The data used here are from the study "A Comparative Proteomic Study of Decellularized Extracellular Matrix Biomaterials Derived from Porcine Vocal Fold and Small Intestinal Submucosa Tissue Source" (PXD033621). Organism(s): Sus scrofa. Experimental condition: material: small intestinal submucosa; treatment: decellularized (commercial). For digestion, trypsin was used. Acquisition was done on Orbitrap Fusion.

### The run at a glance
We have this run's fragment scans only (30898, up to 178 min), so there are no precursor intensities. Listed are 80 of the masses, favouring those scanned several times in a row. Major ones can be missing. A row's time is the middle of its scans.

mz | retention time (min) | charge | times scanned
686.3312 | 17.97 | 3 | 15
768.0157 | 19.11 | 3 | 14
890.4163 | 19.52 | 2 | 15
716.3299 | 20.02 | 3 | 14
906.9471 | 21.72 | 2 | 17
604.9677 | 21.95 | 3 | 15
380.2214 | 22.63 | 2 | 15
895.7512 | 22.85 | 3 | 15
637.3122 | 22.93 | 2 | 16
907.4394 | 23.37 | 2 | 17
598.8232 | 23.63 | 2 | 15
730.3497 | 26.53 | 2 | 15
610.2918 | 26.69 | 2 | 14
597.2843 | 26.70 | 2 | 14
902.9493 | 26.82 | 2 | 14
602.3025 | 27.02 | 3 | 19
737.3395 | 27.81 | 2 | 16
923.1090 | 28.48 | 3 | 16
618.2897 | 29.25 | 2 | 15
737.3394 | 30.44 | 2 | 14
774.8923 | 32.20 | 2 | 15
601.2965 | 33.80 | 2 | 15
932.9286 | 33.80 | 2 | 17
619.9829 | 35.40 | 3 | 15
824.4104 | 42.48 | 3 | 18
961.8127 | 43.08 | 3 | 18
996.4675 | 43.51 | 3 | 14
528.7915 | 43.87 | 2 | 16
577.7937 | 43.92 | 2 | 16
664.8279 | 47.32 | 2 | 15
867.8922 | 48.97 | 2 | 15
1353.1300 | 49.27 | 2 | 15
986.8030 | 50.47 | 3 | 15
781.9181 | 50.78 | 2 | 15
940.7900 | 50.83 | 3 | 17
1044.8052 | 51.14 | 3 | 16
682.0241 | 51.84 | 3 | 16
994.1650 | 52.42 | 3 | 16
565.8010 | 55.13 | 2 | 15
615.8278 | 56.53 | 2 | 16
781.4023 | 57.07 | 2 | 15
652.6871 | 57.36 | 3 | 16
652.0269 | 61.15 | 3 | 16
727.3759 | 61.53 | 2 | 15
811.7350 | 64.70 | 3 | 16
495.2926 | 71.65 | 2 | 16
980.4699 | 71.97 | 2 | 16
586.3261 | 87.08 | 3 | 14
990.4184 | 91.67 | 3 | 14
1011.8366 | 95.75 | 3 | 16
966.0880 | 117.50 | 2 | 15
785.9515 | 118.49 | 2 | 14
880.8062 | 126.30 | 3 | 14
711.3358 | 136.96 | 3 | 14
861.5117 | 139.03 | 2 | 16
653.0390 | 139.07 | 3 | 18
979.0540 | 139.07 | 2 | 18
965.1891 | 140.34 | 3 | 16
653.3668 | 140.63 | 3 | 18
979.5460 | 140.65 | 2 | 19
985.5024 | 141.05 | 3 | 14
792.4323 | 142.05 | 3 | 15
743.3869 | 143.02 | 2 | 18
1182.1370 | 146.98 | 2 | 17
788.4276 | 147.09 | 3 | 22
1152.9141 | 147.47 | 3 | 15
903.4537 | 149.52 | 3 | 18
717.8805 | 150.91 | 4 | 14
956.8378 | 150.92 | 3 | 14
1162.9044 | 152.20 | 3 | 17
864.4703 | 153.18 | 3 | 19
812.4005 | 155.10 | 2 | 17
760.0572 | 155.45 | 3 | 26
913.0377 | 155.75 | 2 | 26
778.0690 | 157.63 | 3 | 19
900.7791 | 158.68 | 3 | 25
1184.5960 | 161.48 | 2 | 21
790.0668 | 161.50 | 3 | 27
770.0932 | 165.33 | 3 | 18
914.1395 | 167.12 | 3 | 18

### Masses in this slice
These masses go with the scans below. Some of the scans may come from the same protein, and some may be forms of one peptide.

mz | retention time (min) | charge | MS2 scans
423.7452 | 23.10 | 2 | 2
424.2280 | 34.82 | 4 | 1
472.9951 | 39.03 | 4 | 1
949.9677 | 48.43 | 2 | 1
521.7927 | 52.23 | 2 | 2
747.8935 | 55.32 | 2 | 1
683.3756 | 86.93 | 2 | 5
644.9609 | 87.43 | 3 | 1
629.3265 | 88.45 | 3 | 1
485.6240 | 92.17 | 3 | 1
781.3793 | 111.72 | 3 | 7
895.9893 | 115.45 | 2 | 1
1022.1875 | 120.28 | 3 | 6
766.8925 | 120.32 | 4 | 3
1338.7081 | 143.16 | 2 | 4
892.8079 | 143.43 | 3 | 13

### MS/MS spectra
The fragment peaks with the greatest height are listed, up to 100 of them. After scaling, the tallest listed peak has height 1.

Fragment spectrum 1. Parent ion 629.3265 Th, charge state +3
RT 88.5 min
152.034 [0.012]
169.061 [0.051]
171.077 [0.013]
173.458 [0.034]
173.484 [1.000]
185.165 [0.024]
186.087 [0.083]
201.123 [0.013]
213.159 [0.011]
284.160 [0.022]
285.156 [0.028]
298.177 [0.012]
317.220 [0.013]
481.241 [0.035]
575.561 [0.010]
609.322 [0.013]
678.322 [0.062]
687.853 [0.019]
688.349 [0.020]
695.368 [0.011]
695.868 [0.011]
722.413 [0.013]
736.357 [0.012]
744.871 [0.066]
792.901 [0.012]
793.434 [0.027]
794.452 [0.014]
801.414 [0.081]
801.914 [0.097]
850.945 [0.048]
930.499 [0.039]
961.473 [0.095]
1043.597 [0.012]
Labelled peaks:
317.220 y3
609.322 y5
722.413 y6
793.434 y7
930.499 y8
1043.597 y9
687.853 y12++
744.871 y13++
801.414 y14++
850.945 y15++
186.087 b2
285.156 b3
736.357 y13-NH3++
792.901 y14-NH3++
169.061 b2-NH3
688.349 y12++ 13C
801.914 y14++ 13C
Likeliest peptide: GQVLNSDELHALYEGLK (prob. 99%)
Source protein: Pyridoxal kinase (PDXK, O46560)

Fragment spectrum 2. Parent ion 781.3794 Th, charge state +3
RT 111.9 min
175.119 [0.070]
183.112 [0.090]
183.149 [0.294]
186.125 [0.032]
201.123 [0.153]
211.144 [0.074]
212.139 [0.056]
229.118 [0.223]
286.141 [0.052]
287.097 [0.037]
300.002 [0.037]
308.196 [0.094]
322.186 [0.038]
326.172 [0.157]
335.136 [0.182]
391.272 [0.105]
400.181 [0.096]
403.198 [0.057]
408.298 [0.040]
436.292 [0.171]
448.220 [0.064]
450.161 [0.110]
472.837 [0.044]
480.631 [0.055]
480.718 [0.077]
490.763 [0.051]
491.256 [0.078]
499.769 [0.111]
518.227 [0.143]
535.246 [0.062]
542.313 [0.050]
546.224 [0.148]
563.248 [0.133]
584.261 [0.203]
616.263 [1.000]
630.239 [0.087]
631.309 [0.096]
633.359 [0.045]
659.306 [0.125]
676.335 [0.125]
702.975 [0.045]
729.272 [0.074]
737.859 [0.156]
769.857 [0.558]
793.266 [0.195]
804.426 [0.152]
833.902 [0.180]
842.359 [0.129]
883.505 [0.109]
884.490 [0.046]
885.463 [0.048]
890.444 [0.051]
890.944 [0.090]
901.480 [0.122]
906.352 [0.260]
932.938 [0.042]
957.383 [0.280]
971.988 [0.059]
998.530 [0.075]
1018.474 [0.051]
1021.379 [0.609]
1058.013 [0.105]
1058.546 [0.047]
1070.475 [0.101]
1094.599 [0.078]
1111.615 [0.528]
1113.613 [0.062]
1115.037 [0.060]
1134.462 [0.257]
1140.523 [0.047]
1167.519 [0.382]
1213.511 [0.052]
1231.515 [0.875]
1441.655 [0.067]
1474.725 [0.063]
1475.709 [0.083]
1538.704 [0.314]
Labelled peaks: -
Likeliest peptide: not identified

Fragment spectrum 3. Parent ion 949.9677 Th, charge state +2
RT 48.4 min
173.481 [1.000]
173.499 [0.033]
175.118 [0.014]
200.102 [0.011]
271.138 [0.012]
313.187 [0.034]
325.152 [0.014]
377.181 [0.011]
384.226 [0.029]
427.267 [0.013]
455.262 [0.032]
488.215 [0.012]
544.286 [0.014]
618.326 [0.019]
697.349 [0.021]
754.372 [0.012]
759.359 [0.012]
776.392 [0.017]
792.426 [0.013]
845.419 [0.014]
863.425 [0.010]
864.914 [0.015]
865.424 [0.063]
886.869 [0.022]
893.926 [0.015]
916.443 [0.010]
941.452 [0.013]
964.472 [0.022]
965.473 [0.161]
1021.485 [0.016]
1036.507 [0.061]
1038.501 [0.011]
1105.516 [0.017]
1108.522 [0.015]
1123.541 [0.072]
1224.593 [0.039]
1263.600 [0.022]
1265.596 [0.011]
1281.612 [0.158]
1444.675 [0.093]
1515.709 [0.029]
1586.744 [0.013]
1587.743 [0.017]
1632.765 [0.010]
Labelled peaks:
175.118 y1
965.473 y9
1036.507 y10
1123.541 y11
1224.593 y12
1281.612 y13
1444.675 y14
1515.709 y15
1586.744 y16
313.187 b3
384.226 b4
455.262 b5
618.326 b6
776.392 b8
863.425 b9
1263.600 y13-H2O
845.419 b9-H2O
427.267 a5
941.452 p-NH3++
271.138 int(QAA)
1587.743 y16 13C
Likeliest peptide: ALQAAYGTSAPSM[Dioxidation]TSAALR (prob. 80%); alternatively something unlisted (prob. 20%)
Source protein: Aldo-keto reductase family 7 member A2 (AKR7A2, A0A4X1W617), if the peptide is right

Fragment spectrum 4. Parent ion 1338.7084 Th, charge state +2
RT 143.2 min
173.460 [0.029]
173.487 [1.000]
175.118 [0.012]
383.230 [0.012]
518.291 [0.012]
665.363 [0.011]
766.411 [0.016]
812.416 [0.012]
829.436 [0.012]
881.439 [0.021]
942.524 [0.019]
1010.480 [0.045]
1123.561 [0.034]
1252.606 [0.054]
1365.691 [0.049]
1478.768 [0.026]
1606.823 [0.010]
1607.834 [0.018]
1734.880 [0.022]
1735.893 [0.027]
Labelled peaks:
175.118 y1
518.291 y4
665.363 y5
766.411 y6
881.439 y7
1010.480 y8
1123.561 y9
1252.606 y10
1365.691 y11
1478.768 y12
1606.823 y13
1734.880 y14
829.436 b8
942.524 b9
383.230 b4-H2O
812.416 b8-NH3
1607.834 y13 13C
1735.893 y14 13C
Likeliest peptide: VISTVTNNIQQIIEIEDTFETLR (prob. 99%)
Source protein: Transforming growth factor-beta-induced protein ig-h3 (TGFBI, O11780)

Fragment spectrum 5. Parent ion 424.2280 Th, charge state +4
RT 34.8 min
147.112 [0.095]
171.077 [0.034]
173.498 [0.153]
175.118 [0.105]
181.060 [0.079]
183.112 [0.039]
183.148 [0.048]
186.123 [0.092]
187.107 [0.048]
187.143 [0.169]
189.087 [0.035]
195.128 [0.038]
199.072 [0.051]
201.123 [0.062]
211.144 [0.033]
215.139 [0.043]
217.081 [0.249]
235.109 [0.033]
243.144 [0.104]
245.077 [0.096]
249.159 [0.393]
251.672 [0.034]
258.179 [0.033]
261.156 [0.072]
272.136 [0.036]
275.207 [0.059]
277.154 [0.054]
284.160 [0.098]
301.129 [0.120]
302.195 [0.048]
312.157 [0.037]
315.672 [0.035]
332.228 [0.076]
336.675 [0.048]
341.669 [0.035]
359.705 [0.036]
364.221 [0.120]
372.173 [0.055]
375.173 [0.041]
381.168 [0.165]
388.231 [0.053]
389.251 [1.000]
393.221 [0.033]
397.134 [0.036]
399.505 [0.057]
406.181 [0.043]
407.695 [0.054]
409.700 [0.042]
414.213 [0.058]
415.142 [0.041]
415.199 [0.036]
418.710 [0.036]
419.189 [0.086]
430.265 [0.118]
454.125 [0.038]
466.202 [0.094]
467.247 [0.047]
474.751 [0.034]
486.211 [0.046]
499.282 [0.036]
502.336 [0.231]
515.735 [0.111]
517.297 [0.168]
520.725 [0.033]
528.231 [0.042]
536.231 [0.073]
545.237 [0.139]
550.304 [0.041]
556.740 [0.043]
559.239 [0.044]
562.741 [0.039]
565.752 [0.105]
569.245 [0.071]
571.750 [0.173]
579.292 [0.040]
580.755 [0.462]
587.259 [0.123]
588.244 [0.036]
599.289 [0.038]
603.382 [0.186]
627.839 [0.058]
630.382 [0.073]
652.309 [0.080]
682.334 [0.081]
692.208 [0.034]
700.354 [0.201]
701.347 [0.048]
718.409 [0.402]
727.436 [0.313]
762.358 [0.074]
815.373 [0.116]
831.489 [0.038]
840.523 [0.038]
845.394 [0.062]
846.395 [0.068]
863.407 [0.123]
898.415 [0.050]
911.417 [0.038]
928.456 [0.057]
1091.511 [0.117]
Labelled peaks:
147.112 y1
275.207 y2
332.228 y3
389.251 y4
195.128 y4++
502.336 y5
251.672 y5++
603.382 y6
302.195 y6++
718.409 y7
359.705 y7++
831.489 y8
627.839 y12++
277.154 b2
762.358 b6
863.407 b7
1091.511 b9
258.179 y2-NH3
550.304 y11-H2O++
845.394 b7-H2O
701.347 b13-H2O++
249.159 a2
243.144 int(GGK)
414.213 int(LYH)
486.211 int(YHGQ)
846.395 b7-H2O 13C
Likeliest peptide: YLYHGQTLDTLGGKK (prob. 99%)
Source protein: Transforming growth factor-beta-induced protein ig-h3 (TGFBI, O11780)

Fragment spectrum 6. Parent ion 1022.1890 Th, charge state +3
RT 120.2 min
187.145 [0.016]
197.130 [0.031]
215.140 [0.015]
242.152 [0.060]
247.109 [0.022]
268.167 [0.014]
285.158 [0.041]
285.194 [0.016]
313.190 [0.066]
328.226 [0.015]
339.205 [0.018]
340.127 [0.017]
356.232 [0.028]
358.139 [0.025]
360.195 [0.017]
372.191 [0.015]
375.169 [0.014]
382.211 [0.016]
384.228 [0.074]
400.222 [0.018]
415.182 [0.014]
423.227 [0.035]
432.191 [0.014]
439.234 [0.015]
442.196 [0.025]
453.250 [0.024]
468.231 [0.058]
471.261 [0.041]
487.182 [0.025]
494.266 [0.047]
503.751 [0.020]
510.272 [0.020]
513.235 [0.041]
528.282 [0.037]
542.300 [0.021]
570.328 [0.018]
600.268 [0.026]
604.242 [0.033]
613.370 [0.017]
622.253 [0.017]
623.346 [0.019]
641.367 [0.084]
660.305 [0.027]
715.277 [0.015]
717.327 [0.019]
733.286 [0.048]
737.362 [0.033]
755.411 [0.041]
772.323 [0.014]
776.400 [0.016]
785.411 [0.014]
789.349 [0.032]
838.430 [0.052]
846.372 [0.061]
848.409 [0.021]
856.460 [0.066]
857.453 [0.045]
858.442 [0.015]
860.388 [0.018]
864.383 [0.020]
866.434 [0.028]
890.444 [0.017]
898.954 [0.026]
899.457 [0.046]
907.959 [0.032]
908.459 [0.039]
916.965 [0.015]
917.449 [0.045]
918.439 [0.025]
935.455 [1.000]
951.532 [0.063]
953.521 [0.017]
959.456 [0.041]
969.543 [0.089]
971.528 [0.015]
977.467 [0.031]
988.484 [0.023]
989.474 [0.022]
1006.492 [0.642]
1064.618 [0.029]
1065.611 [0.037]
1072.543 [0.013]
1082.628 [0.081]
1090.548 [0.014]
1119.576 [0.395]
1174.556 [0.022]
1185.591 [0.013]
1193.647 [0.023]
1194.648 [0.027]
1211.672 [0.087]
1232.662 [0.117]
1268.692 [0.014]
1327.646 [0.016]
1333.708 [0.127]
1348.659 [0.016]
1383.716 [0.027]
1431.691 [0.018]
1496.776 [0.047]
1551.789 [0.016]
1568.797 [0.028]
Labelled peaks:
423.227 y3
494.266 y4
935.455 y8
468.231 y8++
1006.492 y9
503.751 y9++
1119.576 y10
1232.662 y11
1333.708 y12
1496.776 y13
898.954 y16++
242.152 b3
313.190 b4
384.228 b5
471.261 b6
528.282 b7
641.367 b8
755.411 b9
856.460 b10
969.543 b11
1082.628 b12
1211.672 b13
1268.692 b14
1383.716 b15
1568.797 b17
917.449 y8-H2O
988.484 y9-H2O
989.474 y9-NH3
453.250 b6-H2O
510.272 b7-H2O
951.532 b11-H2O
1064.618 b12-H2O
1065.611 b12-NH3
1194.648 b13-NH3
1551.789 b17-NH3
285.194 a4
356.232 a5
613.370 a8
187.145 int(TL-CO)
197.130 int(TL-H2O)
215.140 int(TL)
285.158 int(GLN)
328.226 int(TLL)
358.139 int(GDGQ)
372.191 int(SGLN)
442.196 int(PTNE)
513.235 int(PTNEA)
660.305 int(PTNEAF)
899.457 y16++ 13C
Likeliest peptide: AAVAASGLNTLLEGDGQYTLLAPTNEAFEK (prob. 99%)
Source protein: a variant or close relative of Transforming growth factor-beta-induced protein ig-h3 (TGFBI, O11780)

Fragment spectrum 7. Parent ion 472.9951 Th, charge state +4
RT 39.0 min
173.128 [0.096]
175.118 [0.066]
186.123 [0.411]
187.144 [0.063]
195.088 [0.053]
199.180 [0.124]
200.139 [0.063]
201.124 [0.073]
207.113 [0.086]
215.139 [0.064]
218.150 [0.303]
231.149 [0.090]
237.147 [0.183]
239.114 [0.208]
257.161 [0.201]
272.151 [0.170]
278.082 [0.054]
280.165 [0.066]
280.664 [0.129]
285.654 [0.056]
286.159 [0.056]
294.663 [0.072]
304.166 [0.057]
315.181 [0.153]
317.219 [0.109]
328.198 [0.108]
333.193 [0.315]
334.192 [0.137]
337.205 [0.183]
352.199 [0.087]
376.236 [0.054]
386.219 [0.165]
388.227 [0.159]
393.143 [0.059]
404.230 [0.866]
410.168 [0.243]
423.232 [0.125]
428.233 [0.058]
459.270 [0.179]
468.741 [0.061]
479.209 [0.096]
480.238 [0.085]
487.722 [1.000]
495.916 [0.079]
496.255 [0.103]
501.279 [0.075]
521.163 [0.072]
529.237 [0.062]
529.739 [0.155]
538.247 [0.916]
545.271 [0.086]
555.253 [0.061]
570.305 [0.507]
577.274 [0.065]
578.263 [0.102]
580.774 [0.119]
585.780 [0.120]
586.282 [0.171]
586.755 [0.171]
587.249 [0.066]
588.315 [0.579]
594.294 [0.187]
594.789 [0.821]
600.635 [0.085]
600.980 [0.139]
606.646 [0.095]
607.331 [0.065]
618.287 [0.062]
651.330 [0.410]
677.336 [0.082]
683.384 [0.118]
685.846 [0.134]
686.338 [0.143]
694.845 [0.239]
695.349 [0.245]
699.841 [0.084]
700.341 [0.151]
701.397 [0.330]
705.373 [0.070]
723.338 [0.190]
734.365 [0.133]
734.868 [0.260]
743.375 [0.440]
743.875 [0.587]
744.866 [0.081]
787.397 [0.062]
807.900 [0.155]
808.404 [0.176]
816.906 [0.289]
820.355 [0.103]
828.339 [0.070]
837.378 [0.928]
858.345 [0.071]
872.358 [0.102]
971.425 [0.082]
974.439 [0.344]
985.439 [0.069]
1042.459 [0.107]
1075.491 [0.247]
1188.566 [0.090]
Labelled peaks: -
Likeliest peptide: no peptide assigned

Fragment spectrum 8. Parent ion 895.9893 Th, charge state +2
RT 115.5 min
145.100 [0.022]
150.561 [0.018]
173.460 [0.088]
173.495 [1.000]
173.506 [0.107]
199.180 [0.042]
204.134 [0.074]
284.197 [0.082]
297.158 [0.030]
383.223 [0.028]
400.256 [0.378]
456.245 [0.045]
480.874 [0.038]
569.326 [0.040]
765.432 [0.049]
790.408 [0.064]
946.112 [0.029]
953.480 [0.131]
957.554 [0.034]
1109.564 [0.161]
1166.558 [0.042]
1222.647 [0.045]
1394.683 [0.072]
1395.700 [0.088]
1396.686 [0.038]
Labelled peaks:
204.134 y2
400.256 y4
790.408 y8
953.480 y9
1109.564 y11
1222.647 y12
1394.683 y14
284.197 b3
569.326 b6
383.223 y4-NH3
199.180 a2
Likeliest peptide: ILGLGDLGVYGM[Dioxidation]GIPVGK (prob. 40%); alternatively something unlisted (prob. 60%)
Source protein: Malic enzyme (A0A8D1Z6X9), if the peptide is right

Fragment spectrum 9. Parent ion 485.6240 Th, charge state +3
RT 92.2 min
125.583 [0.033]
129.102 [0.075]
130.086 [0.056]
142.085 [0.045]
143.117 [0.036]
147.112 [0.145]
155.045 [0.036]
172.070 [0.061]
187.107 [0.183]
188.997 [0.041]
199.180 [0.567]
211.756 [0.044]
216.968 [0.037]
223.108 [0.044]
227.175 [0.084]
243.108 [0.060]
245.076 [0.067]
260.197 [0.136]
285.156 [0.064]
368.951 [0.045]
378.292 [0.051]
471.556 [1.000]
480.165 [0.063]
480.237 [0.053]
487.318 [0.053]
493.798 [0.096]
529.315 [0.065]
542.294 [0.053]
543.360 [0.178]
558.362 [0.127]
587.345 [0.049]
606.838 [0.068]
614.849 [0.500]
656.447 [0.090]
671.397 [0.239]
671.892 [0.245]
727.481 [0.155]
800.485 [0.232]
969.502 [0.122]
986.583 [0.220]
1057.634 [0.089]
Labelled peaks:
147.112 y1
260.197 y2
487.318 y4
558.362 y5
800.485 y7
986.583 y8
493.798 y8++
1057.634 y9
529.315 y9++
614.849 y11++
671.397 y12++
227.175 b2
129.102 y1-H2O
130.086 y1-NH3
199.180 a2
172.070 int(GN)
243.108 int(GNA)
285.156 int(LGN)
Likeliest peptide: LLGNAK[Carboxymethyl]ELANILK (prob. 75%); alternatively something unlisted (prob. 25%)
Source protein: Transforming growth factor-beta-induced protein ig-h3 (TGFBI, O11780), if the peptide is right

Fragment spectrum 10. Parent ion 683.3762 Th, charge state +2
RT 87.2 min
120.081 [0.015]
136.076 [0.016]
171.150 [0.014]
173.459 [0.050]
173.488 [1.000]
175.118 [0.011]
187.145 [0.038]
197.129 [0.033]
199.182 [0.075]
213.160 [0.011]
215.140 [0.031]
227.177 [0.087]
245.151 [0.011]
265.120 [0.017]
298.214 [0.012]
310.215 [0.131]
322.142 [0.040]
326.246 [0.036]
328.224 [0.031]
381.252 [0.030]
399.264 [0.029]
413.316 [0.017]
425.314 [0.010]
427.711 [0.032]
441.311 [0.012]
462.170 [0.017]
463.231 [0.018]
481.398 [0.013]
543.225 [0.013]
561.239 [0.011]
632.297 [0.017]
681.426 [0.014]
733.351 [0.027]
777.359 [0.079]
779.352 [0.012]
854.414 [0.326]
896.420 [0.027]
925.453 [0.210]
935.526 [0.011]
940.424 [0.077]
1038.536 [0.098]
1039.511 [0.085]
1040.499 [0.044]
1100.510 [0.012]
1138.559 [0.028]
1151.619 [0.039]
Labelled peaks:
854.414 y7
427.711 y7++
925.453 y8
463.231 y8++
1038.536 y9
1151.619 y10
215.140 b2
328.224 b3
441.311 b4
197.129 b2-H2O
310.215 b3-H2O
187.145 a2
413.316 a4
298.214 int(LLA)
399.264 int(TLLA)
462.170 int(P[Oxidation]M[Oxidation]NS)
561.239 int(P[Oxidation]M[Oxidation]NSV)
120.081 Imm-F
Likeliest peptide: LTLLAP[Oxidation]M[Oxidation]NSVFK (prob. 25%); alternatively something unlisted (prob. 75%)
Source protein: Transforming growth factor-beta-induced protein ig-h3 (TGFBI, O11780), if the peptide is right

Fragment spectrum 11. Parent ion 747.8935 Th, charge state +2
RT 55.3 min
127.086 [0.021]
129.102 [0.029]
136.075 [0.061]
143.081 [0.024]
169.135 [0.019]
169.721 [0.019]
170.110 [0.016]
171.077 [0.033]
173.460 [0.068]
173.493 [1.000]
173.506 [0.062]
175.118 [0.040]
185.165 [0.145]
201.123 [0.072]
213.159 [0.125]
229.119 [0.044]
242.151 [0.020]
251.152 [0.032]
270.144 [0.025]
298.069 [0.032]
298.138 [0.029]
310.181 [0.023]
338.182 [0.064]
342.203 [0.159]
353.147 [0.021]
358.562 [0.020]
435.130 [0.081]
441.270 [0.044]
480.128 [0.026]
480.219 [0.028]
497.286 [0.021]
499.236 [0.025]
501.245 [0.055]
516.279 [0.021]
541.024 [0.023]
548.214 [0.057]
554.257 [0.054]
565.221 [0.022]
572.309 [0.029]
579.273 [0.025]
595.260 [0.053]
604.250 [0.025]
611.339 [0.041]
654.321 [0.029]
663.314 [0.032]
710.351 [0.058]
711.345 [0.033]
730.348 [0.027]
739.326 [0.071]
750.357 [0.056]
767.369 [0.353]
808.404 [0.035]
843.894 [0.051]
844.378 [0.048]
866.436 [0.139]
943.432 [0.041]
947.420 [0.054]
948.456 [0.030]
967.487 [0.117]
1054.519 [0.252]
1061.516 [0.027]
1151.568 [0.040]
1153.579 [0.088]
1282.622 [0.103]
Labelled peaks:
175.118 y1
554.257 y4
710.351 y6
767.369 y7
866.436 y8
967.487 y9
1054.519 y10
1153.579 y11
1282.622 y12
213.159 b2
342.203 b3
441.270 b4
611.339 b6-H2O
185.165 a2
136.075 Imm-Y
Likeliest peptide: LVEVSTVGGVSYER (prob. 98%)
Source protein: Fatty acid binding protein 6 (FABP6, A0A4X1TYQ0)

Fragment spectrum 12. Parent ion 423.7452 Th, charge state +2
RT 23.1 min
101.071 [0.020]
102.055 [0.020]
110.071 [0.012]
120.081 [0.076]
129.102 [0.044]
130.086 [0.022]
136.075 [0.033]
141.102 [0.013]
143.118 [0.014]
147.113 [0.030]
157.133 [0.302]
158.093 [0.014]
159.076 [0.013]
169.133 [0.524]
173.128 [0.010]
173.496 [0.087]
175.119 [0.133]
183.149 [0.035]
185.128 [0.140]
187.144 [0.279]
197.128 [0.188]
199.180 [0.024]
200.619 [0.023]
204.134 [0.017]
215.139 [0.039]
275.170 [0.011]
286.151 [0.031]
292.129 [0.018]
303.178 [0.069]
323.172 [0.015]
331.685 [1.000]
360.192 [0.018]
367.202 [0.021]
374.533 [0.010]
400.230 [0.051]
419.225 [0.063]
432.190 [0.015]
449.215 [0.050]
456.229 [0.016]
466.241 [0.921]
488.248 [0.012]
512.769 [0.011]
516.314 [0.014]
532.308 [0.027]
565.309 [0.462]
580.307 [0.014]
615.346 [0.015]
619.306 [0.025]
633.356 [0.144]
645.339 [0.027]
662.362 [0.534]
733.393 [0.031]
Labelled peaks:
175.119 y1
303.178 y2
466.241 y3
565.309 y4
662.362 y5
331.685 y5++
733.393 y6
367.202 y6++
185.128 b2
158.093 y1-NH3
286.151 y2-NH3
449.215 y3-NH3
645.339 y5-NH3
323.172 y5-NH3++
157.133 a2
169.133 int(PV-CO)
197.128 int(PV)
292.129 int(YQ)
360.192 int(PVY)
488.248 int(PVYQ)
101.071 Imm-Q
136.075 Imm-Y
Likeliest peptide: LAPVYQR (prob. 99%)
Source protein: Transforming growth factor-beta-induced protein ig-h3 (TGFBI, O11780)

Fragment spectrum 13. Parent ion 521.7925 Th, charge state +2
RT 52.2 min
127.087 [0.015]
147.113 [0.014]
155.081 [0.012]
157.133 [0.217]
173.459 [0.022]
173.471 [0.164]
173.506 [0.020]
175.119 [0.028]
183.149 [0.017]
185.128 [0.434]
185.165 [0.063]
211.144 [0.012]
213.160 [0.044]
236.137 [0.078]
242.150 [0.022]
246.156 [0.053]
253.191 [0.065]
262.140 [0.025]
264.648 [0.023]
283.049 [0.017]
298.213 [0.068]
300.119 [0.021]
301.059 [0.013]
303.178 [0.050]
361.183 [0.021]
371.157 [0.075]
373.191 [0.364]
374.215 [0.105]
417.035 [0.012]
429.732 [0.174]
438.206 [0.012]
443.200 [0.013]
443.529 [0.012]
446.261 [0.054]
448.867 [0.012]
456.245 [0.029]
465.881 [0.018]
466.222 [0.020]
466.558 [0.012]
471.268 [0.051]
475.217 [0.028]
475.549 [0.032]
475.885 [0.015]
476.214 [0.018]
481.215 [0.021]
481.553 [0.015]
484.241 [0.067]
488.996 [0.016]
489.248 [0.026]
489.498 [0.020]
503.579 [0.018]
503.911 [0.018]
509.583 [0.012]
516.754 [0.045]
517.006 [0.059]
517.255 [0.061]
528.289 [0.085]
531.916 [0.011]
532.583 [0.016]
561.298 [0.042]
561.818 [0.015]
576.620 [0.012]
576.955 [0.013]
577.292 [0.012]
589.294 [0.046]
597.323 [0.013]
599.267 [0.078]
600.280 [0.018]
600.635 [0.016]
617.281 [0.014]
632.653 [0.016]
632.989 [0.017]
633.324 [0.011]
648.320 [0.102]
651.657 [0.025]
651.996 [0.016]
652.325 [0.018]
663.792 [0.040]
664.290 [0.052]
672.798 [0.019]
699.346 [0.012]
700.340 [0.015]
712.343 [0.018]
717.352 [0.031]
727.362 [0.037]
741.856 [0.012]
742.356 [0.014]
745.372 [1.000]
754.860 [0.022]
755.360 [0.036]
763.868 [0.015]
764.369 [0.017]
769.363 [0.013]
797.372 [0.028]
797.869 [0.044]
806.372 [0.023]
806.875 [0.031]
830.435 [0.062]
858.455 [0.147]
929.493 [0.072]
Labelled peaks:
147.113 y1
262.140 y2
446.261 y4
648.320 y6
745.372 y7
373.191 y7++
858.455 y8
429.732 y8++
929.493 y9
185.128 b2
298.213 b3
597.323 b6
727.362 y7-H2O
456.245 y9-H2O++
157.133 a2
183.149 int(LP-CO)
211.144 int(LP)
300.119 int(PSD)
371.157 int(PSDA)
484.241 int(PSDAI)
599.267 int(PSDAID)
Likeliest peptide: LALPSDAIDK (prob. 99%)
Source protein: Fatty acid binding protein 6 (FABP6, A0A4X1TYQ0)

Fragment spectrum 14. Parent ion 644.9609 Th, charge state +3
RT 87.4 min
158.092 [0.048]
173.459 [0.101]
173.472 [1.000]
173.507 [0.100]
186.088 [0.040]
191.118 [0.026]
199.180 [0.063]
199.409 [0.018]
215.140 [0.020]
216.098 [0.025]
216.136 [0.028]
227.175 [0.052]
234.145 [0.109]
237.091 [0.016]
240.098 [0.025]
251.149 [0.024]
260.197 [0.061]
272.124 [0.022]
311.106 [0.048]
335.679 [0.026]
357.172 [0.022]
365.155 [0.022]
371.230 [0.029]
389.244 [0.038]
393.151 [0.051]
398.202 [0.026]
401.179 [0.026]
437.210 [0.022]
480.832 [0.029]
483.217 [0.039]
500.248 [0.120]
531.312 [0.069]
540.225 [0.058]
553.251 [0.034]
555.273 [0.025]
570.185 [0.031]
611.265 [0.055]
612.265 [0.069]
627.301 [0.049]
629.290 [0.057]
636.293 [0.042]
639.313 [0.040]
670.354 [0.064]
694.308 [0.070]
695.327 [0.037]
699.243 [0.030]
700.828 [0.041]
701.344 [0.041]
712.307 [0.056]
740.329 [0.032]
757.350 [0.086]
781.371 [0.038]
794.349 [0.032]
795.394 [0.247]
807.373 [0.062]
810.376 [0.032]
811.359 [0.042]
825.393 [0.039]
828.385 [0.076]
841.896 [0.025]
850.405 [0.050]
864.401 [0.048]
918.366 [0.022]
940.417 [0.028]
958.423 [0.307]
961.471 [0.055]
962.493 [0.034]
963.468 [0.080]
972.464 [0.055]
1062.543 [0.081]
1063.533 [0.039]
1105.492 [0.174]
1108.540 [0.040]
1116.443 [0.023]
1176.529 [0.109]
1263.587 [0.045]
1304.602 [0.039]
Labelled peaks:
260.197 y2
389.244 y3
531.312 y5
795.394 y7
398.202 y7++
1176.529 y10
1304.602 y11
186.088 b2
401.179 b4
500.248 b5
629.290 b6
757.350 b7
371.230 y3-H2O
483.217 b5-NH3
612.265 b6-NH3
740.329 b7-NH3
158.092 a2
272.124 int(AAE)
Likeliest peptide: NATNVEQSFM[Oxidation]TM[Dioxidation]AAEIK (prob. 90%)
Source protein: Ras-related protein Rab-1A (RAB1A, Q52NJ2)

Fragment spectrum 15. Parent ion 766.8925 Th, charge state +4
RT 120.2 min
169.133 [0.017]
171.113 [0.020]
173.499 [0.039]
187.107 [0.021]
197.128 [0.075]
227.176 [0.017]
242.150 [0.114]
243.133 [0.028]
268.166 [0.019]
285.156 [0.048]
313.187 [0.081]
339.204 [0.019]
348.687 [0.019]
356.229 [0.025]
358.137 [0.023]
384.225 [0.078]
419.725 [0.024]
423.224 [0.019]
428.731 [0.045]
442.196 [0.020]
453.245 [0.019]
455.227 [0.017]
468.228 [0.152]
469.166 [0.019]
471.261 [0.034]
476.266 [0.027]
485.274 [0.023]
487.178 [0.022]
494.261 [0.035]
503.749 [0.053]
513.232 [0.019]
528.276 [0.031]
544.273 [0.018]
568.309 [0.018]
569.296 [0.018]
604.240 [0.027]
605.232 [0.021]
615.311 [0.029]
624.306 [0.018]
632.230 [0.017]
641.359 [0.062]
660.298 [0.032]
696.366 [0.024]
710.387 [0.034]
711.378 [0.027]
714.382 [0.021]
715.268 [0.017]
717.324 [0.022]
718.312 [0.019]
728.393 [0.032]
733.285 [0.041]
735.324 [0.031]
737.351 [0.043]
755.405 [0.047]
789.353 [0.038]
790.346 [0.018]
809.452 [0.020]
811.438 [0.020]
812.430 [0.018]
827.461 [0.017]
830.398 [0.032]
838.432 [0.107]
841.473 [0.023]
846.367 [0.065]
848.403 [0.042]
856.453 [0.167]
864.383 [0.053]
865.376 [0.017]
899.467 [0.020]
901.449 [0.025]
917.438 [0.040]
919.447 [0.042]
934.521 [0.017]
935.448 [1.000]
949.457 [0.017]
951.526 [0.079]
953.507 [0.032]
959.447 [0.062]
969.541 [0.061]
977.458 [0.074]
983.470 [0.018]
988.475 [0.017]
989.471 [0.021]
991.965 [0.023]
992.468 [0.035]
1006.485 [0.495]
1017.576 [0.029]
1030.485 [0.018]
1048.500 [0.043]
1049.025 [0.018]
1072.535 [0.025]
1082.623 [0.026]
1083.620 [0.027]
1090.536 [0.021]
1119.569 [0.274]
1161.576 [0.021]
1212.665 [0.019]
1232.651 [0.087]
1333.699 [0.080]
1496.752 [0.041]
The same neutral mass as scan 6, at another charge and at about the same time. The peaks in common include scan 6's y8, y8++, y9, y9++, y10, y11, y12 and y13.
Labelled peaks:
423.224 y3
494.261 y4
737.351 y6
935.448 y8
468.228 y8++
1006.485 y9
503.749 y9++
1119.569 y10
1232.651 y11
1333.699 y12
1496.752 y13
991.965 y18++
242.150 b3
313.187 b4
384.225 b5
471.261 b6
528.276 b7
641.359 b8
755.405 b9
856.453 b10
969.541 b11
1082.623 b12
917.438 y8-H2O
988.475 y9-H2O
453.245 b6-H2O
951.526 b11-H2O
356.229 a5
171.113 int(AV)
227.176 int(LL)
243.133 int(LE)
285.156 int(GLN)
358.137 int(GDGQ)
442.196 int(PTNE)
513.232 int(PTNEA)
660.298 int(PTNEAF)
989.471 y9-H2O 13C
992.468 y18++ 13C
1083.620 b12 13C
Likeliest peptide: AAVAASGLNTLLEGDGQYTLLAPTNEAFEK (prob. 99%)
Source protein: a variant or close relative of Transforming growth factor-beta-induced protein ig-h3 (TGFBI, O11780)

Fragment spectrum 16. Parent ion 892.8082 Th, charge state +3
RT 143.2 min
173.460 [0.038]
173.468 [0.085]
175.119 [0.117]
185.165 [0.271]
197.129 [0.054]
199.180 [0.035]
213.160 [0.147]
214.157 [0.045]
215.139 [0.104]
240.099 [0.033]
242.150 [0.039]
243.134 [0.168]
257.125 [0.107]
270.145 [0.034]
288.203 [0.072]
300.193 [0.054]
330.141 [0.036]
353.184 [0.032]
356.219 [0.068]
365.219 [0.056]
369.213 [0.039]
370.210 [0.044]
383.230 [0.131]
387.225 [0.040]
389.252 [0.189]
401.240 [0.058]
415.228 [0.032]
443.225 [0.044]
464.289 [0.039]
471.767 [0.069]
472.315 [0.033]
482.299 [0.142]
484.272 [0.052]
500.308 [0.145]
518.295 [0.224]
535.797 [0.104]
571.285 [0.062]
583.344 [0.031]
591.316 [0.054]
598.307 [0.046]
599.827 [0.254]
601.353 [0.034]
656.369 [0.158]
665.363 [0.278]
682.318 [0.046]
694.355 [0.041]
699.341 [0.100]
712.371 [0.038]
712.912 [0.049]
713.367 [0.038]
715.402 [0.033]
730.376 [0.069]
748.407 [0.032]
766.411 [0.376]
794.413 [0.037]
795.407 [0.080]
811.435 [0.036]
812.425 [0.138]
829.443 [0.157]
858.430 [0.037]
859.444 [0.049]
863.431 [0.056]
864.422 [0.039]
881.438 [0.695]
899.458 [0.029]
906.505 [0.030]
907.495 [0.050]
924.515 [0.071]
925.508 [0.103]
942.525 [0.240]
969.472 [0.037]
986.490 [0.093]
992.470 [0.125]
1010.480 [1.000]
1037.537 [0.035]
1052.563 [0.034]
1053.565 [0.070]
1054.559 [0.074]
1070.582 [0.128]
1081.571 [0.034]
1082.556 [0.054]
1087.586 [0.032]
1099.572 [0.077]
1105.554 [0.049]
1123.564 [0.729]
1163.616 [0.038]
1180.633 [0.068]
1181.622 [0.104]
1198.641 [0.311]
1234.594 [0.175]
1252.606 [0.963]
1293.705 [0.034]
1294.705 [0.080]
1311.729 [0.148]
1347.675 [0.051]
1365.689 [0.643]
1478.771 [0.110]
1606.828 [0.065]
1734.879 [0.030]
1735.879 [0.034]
Same neutral mass as scan 4, at another charge and at about the same time. The peaks in common include that scan's y7, y8, y9, y10, y11, y12, y13 and y14.
Labelled peaks:
175.119 y1
288.203 y2
389.252 y3
518.295 y4
665.363 y5
766.411 y6
881.438 y7
1010.480 y8
1123.564 y9
1252.606 y10
1365.689 y11
1478.771 y12
1606.828 y13
1734.879 y14
213.160 b2
300.193 b3
401.240 b4
500.308 b5
601.353 b6
715.402 b7
829.443 b8
942.525 b9
1070.582 b10
1198.641 b11
1311.729 b12
863.431 y7-H2O
992.470 y8-H2O
1105.554 y9-H2O
1234.594 y10-H2O
1347.675 y11-H2O
795.407 y13-NH3++
859.444 y14-NH3++
383.230 b4-H2O
482.299 b5-H2O
583.344 b6-H2O
811.435 b8-H2O
924.515 b9-H2O
925.508 b9-NH3
1053.565 b10-NH3
1180.633 b11-H2O
1181.622 b11-NH3
1294.705 b12-NH3
185.165 a2
472.315 a5
197.129 int(TL-H2O)
214.157 int(IQ-CO)
215.139 int(TL)
242.150 int(IQ)
243.134 int(IE)
257.125 int(QQ)
330.141 int(TNN)
356.219 int(IIE)
370.210 int(IQQ)
443.225 int(TNNI)
1735.879 y14 13C
Likeliest peptide: VISTVTNNIQQIIEIEDTFETLR (prob. 99%)
Source protein: Transforming growth factor-beta-induced protein ig-h3 (TGFBI, O11780)

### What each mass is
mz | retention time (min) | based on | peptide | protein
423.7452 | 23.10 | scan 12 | LAPVYQR | TGFBI
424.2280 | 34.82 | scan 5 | YLYHGQTLDTLGGKK | TGFBI
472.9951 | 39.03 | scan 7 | unknown | -
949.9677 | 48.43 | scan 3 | ALQAAYGTSAPSM[Dioxidation]TSAALR (uncertain) | AKR7A2, if the peptide is right
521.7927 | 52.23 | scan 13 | LALPSDAIDK | FABP6
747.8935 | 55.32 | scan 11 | LVEVSTVGGVSYER | FABP6
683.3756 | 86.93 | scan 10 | LTLLAP[Oxidation]M[Oxidation]NSVFK (only a guess) | TGFBI, if the peptide is right
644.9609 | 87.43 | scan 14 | NATNVEQSFM[Oxidation]TM[Dioxidation]AAEIK | RAB1A
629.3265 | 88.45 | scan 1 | GQVLNSDELHALYEGLK | PDXK
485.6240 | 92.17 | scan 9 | LLGNAK[Carboxymethyl]ELANILK (uncertain) | TGFBI, if the peptide is right
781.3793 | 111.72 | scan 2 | unknown | -
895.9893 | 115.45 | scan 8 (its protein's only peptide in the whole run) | ILGLGDLGVYGM[Dioxidation]GIPVGK (only a guess) | Malic enzyme (A0A8D1Z6X9), if the peptide is right (rests on one peptide)
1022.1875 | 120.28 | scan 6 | AAVAASGLNTLLEGDGQYTLLAPTNEAFEK | a variant or close relative of TGFBI
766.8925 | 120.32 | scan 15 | AAVAASGLNTLLEGDGQYTLLAPTNEAFEK | a variant or close relative of TGFBI
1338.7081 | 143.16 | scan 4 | VISTVTNNIQQIIEIEDTFETLR | TGFBI
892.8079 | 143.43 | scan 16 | VISTVTNNIQQIIEIEDTFETLR | TGFBI

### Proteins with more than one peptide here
- Scans 4, 5, 6, 12, 15 and 16: 4 peptides of Transforming growth factor-beta-induced protein ig-h3 (TGFBI, O11780) or of its close relatives. Scans 9 and 10 may belong here too.
- Scans 11 and 13: 2 peptides of Fatty acid binding protein 6 (FABP6, A0A4X1TYQ0). These scans cover residues 37-46 and 124-137 of its 143 residues.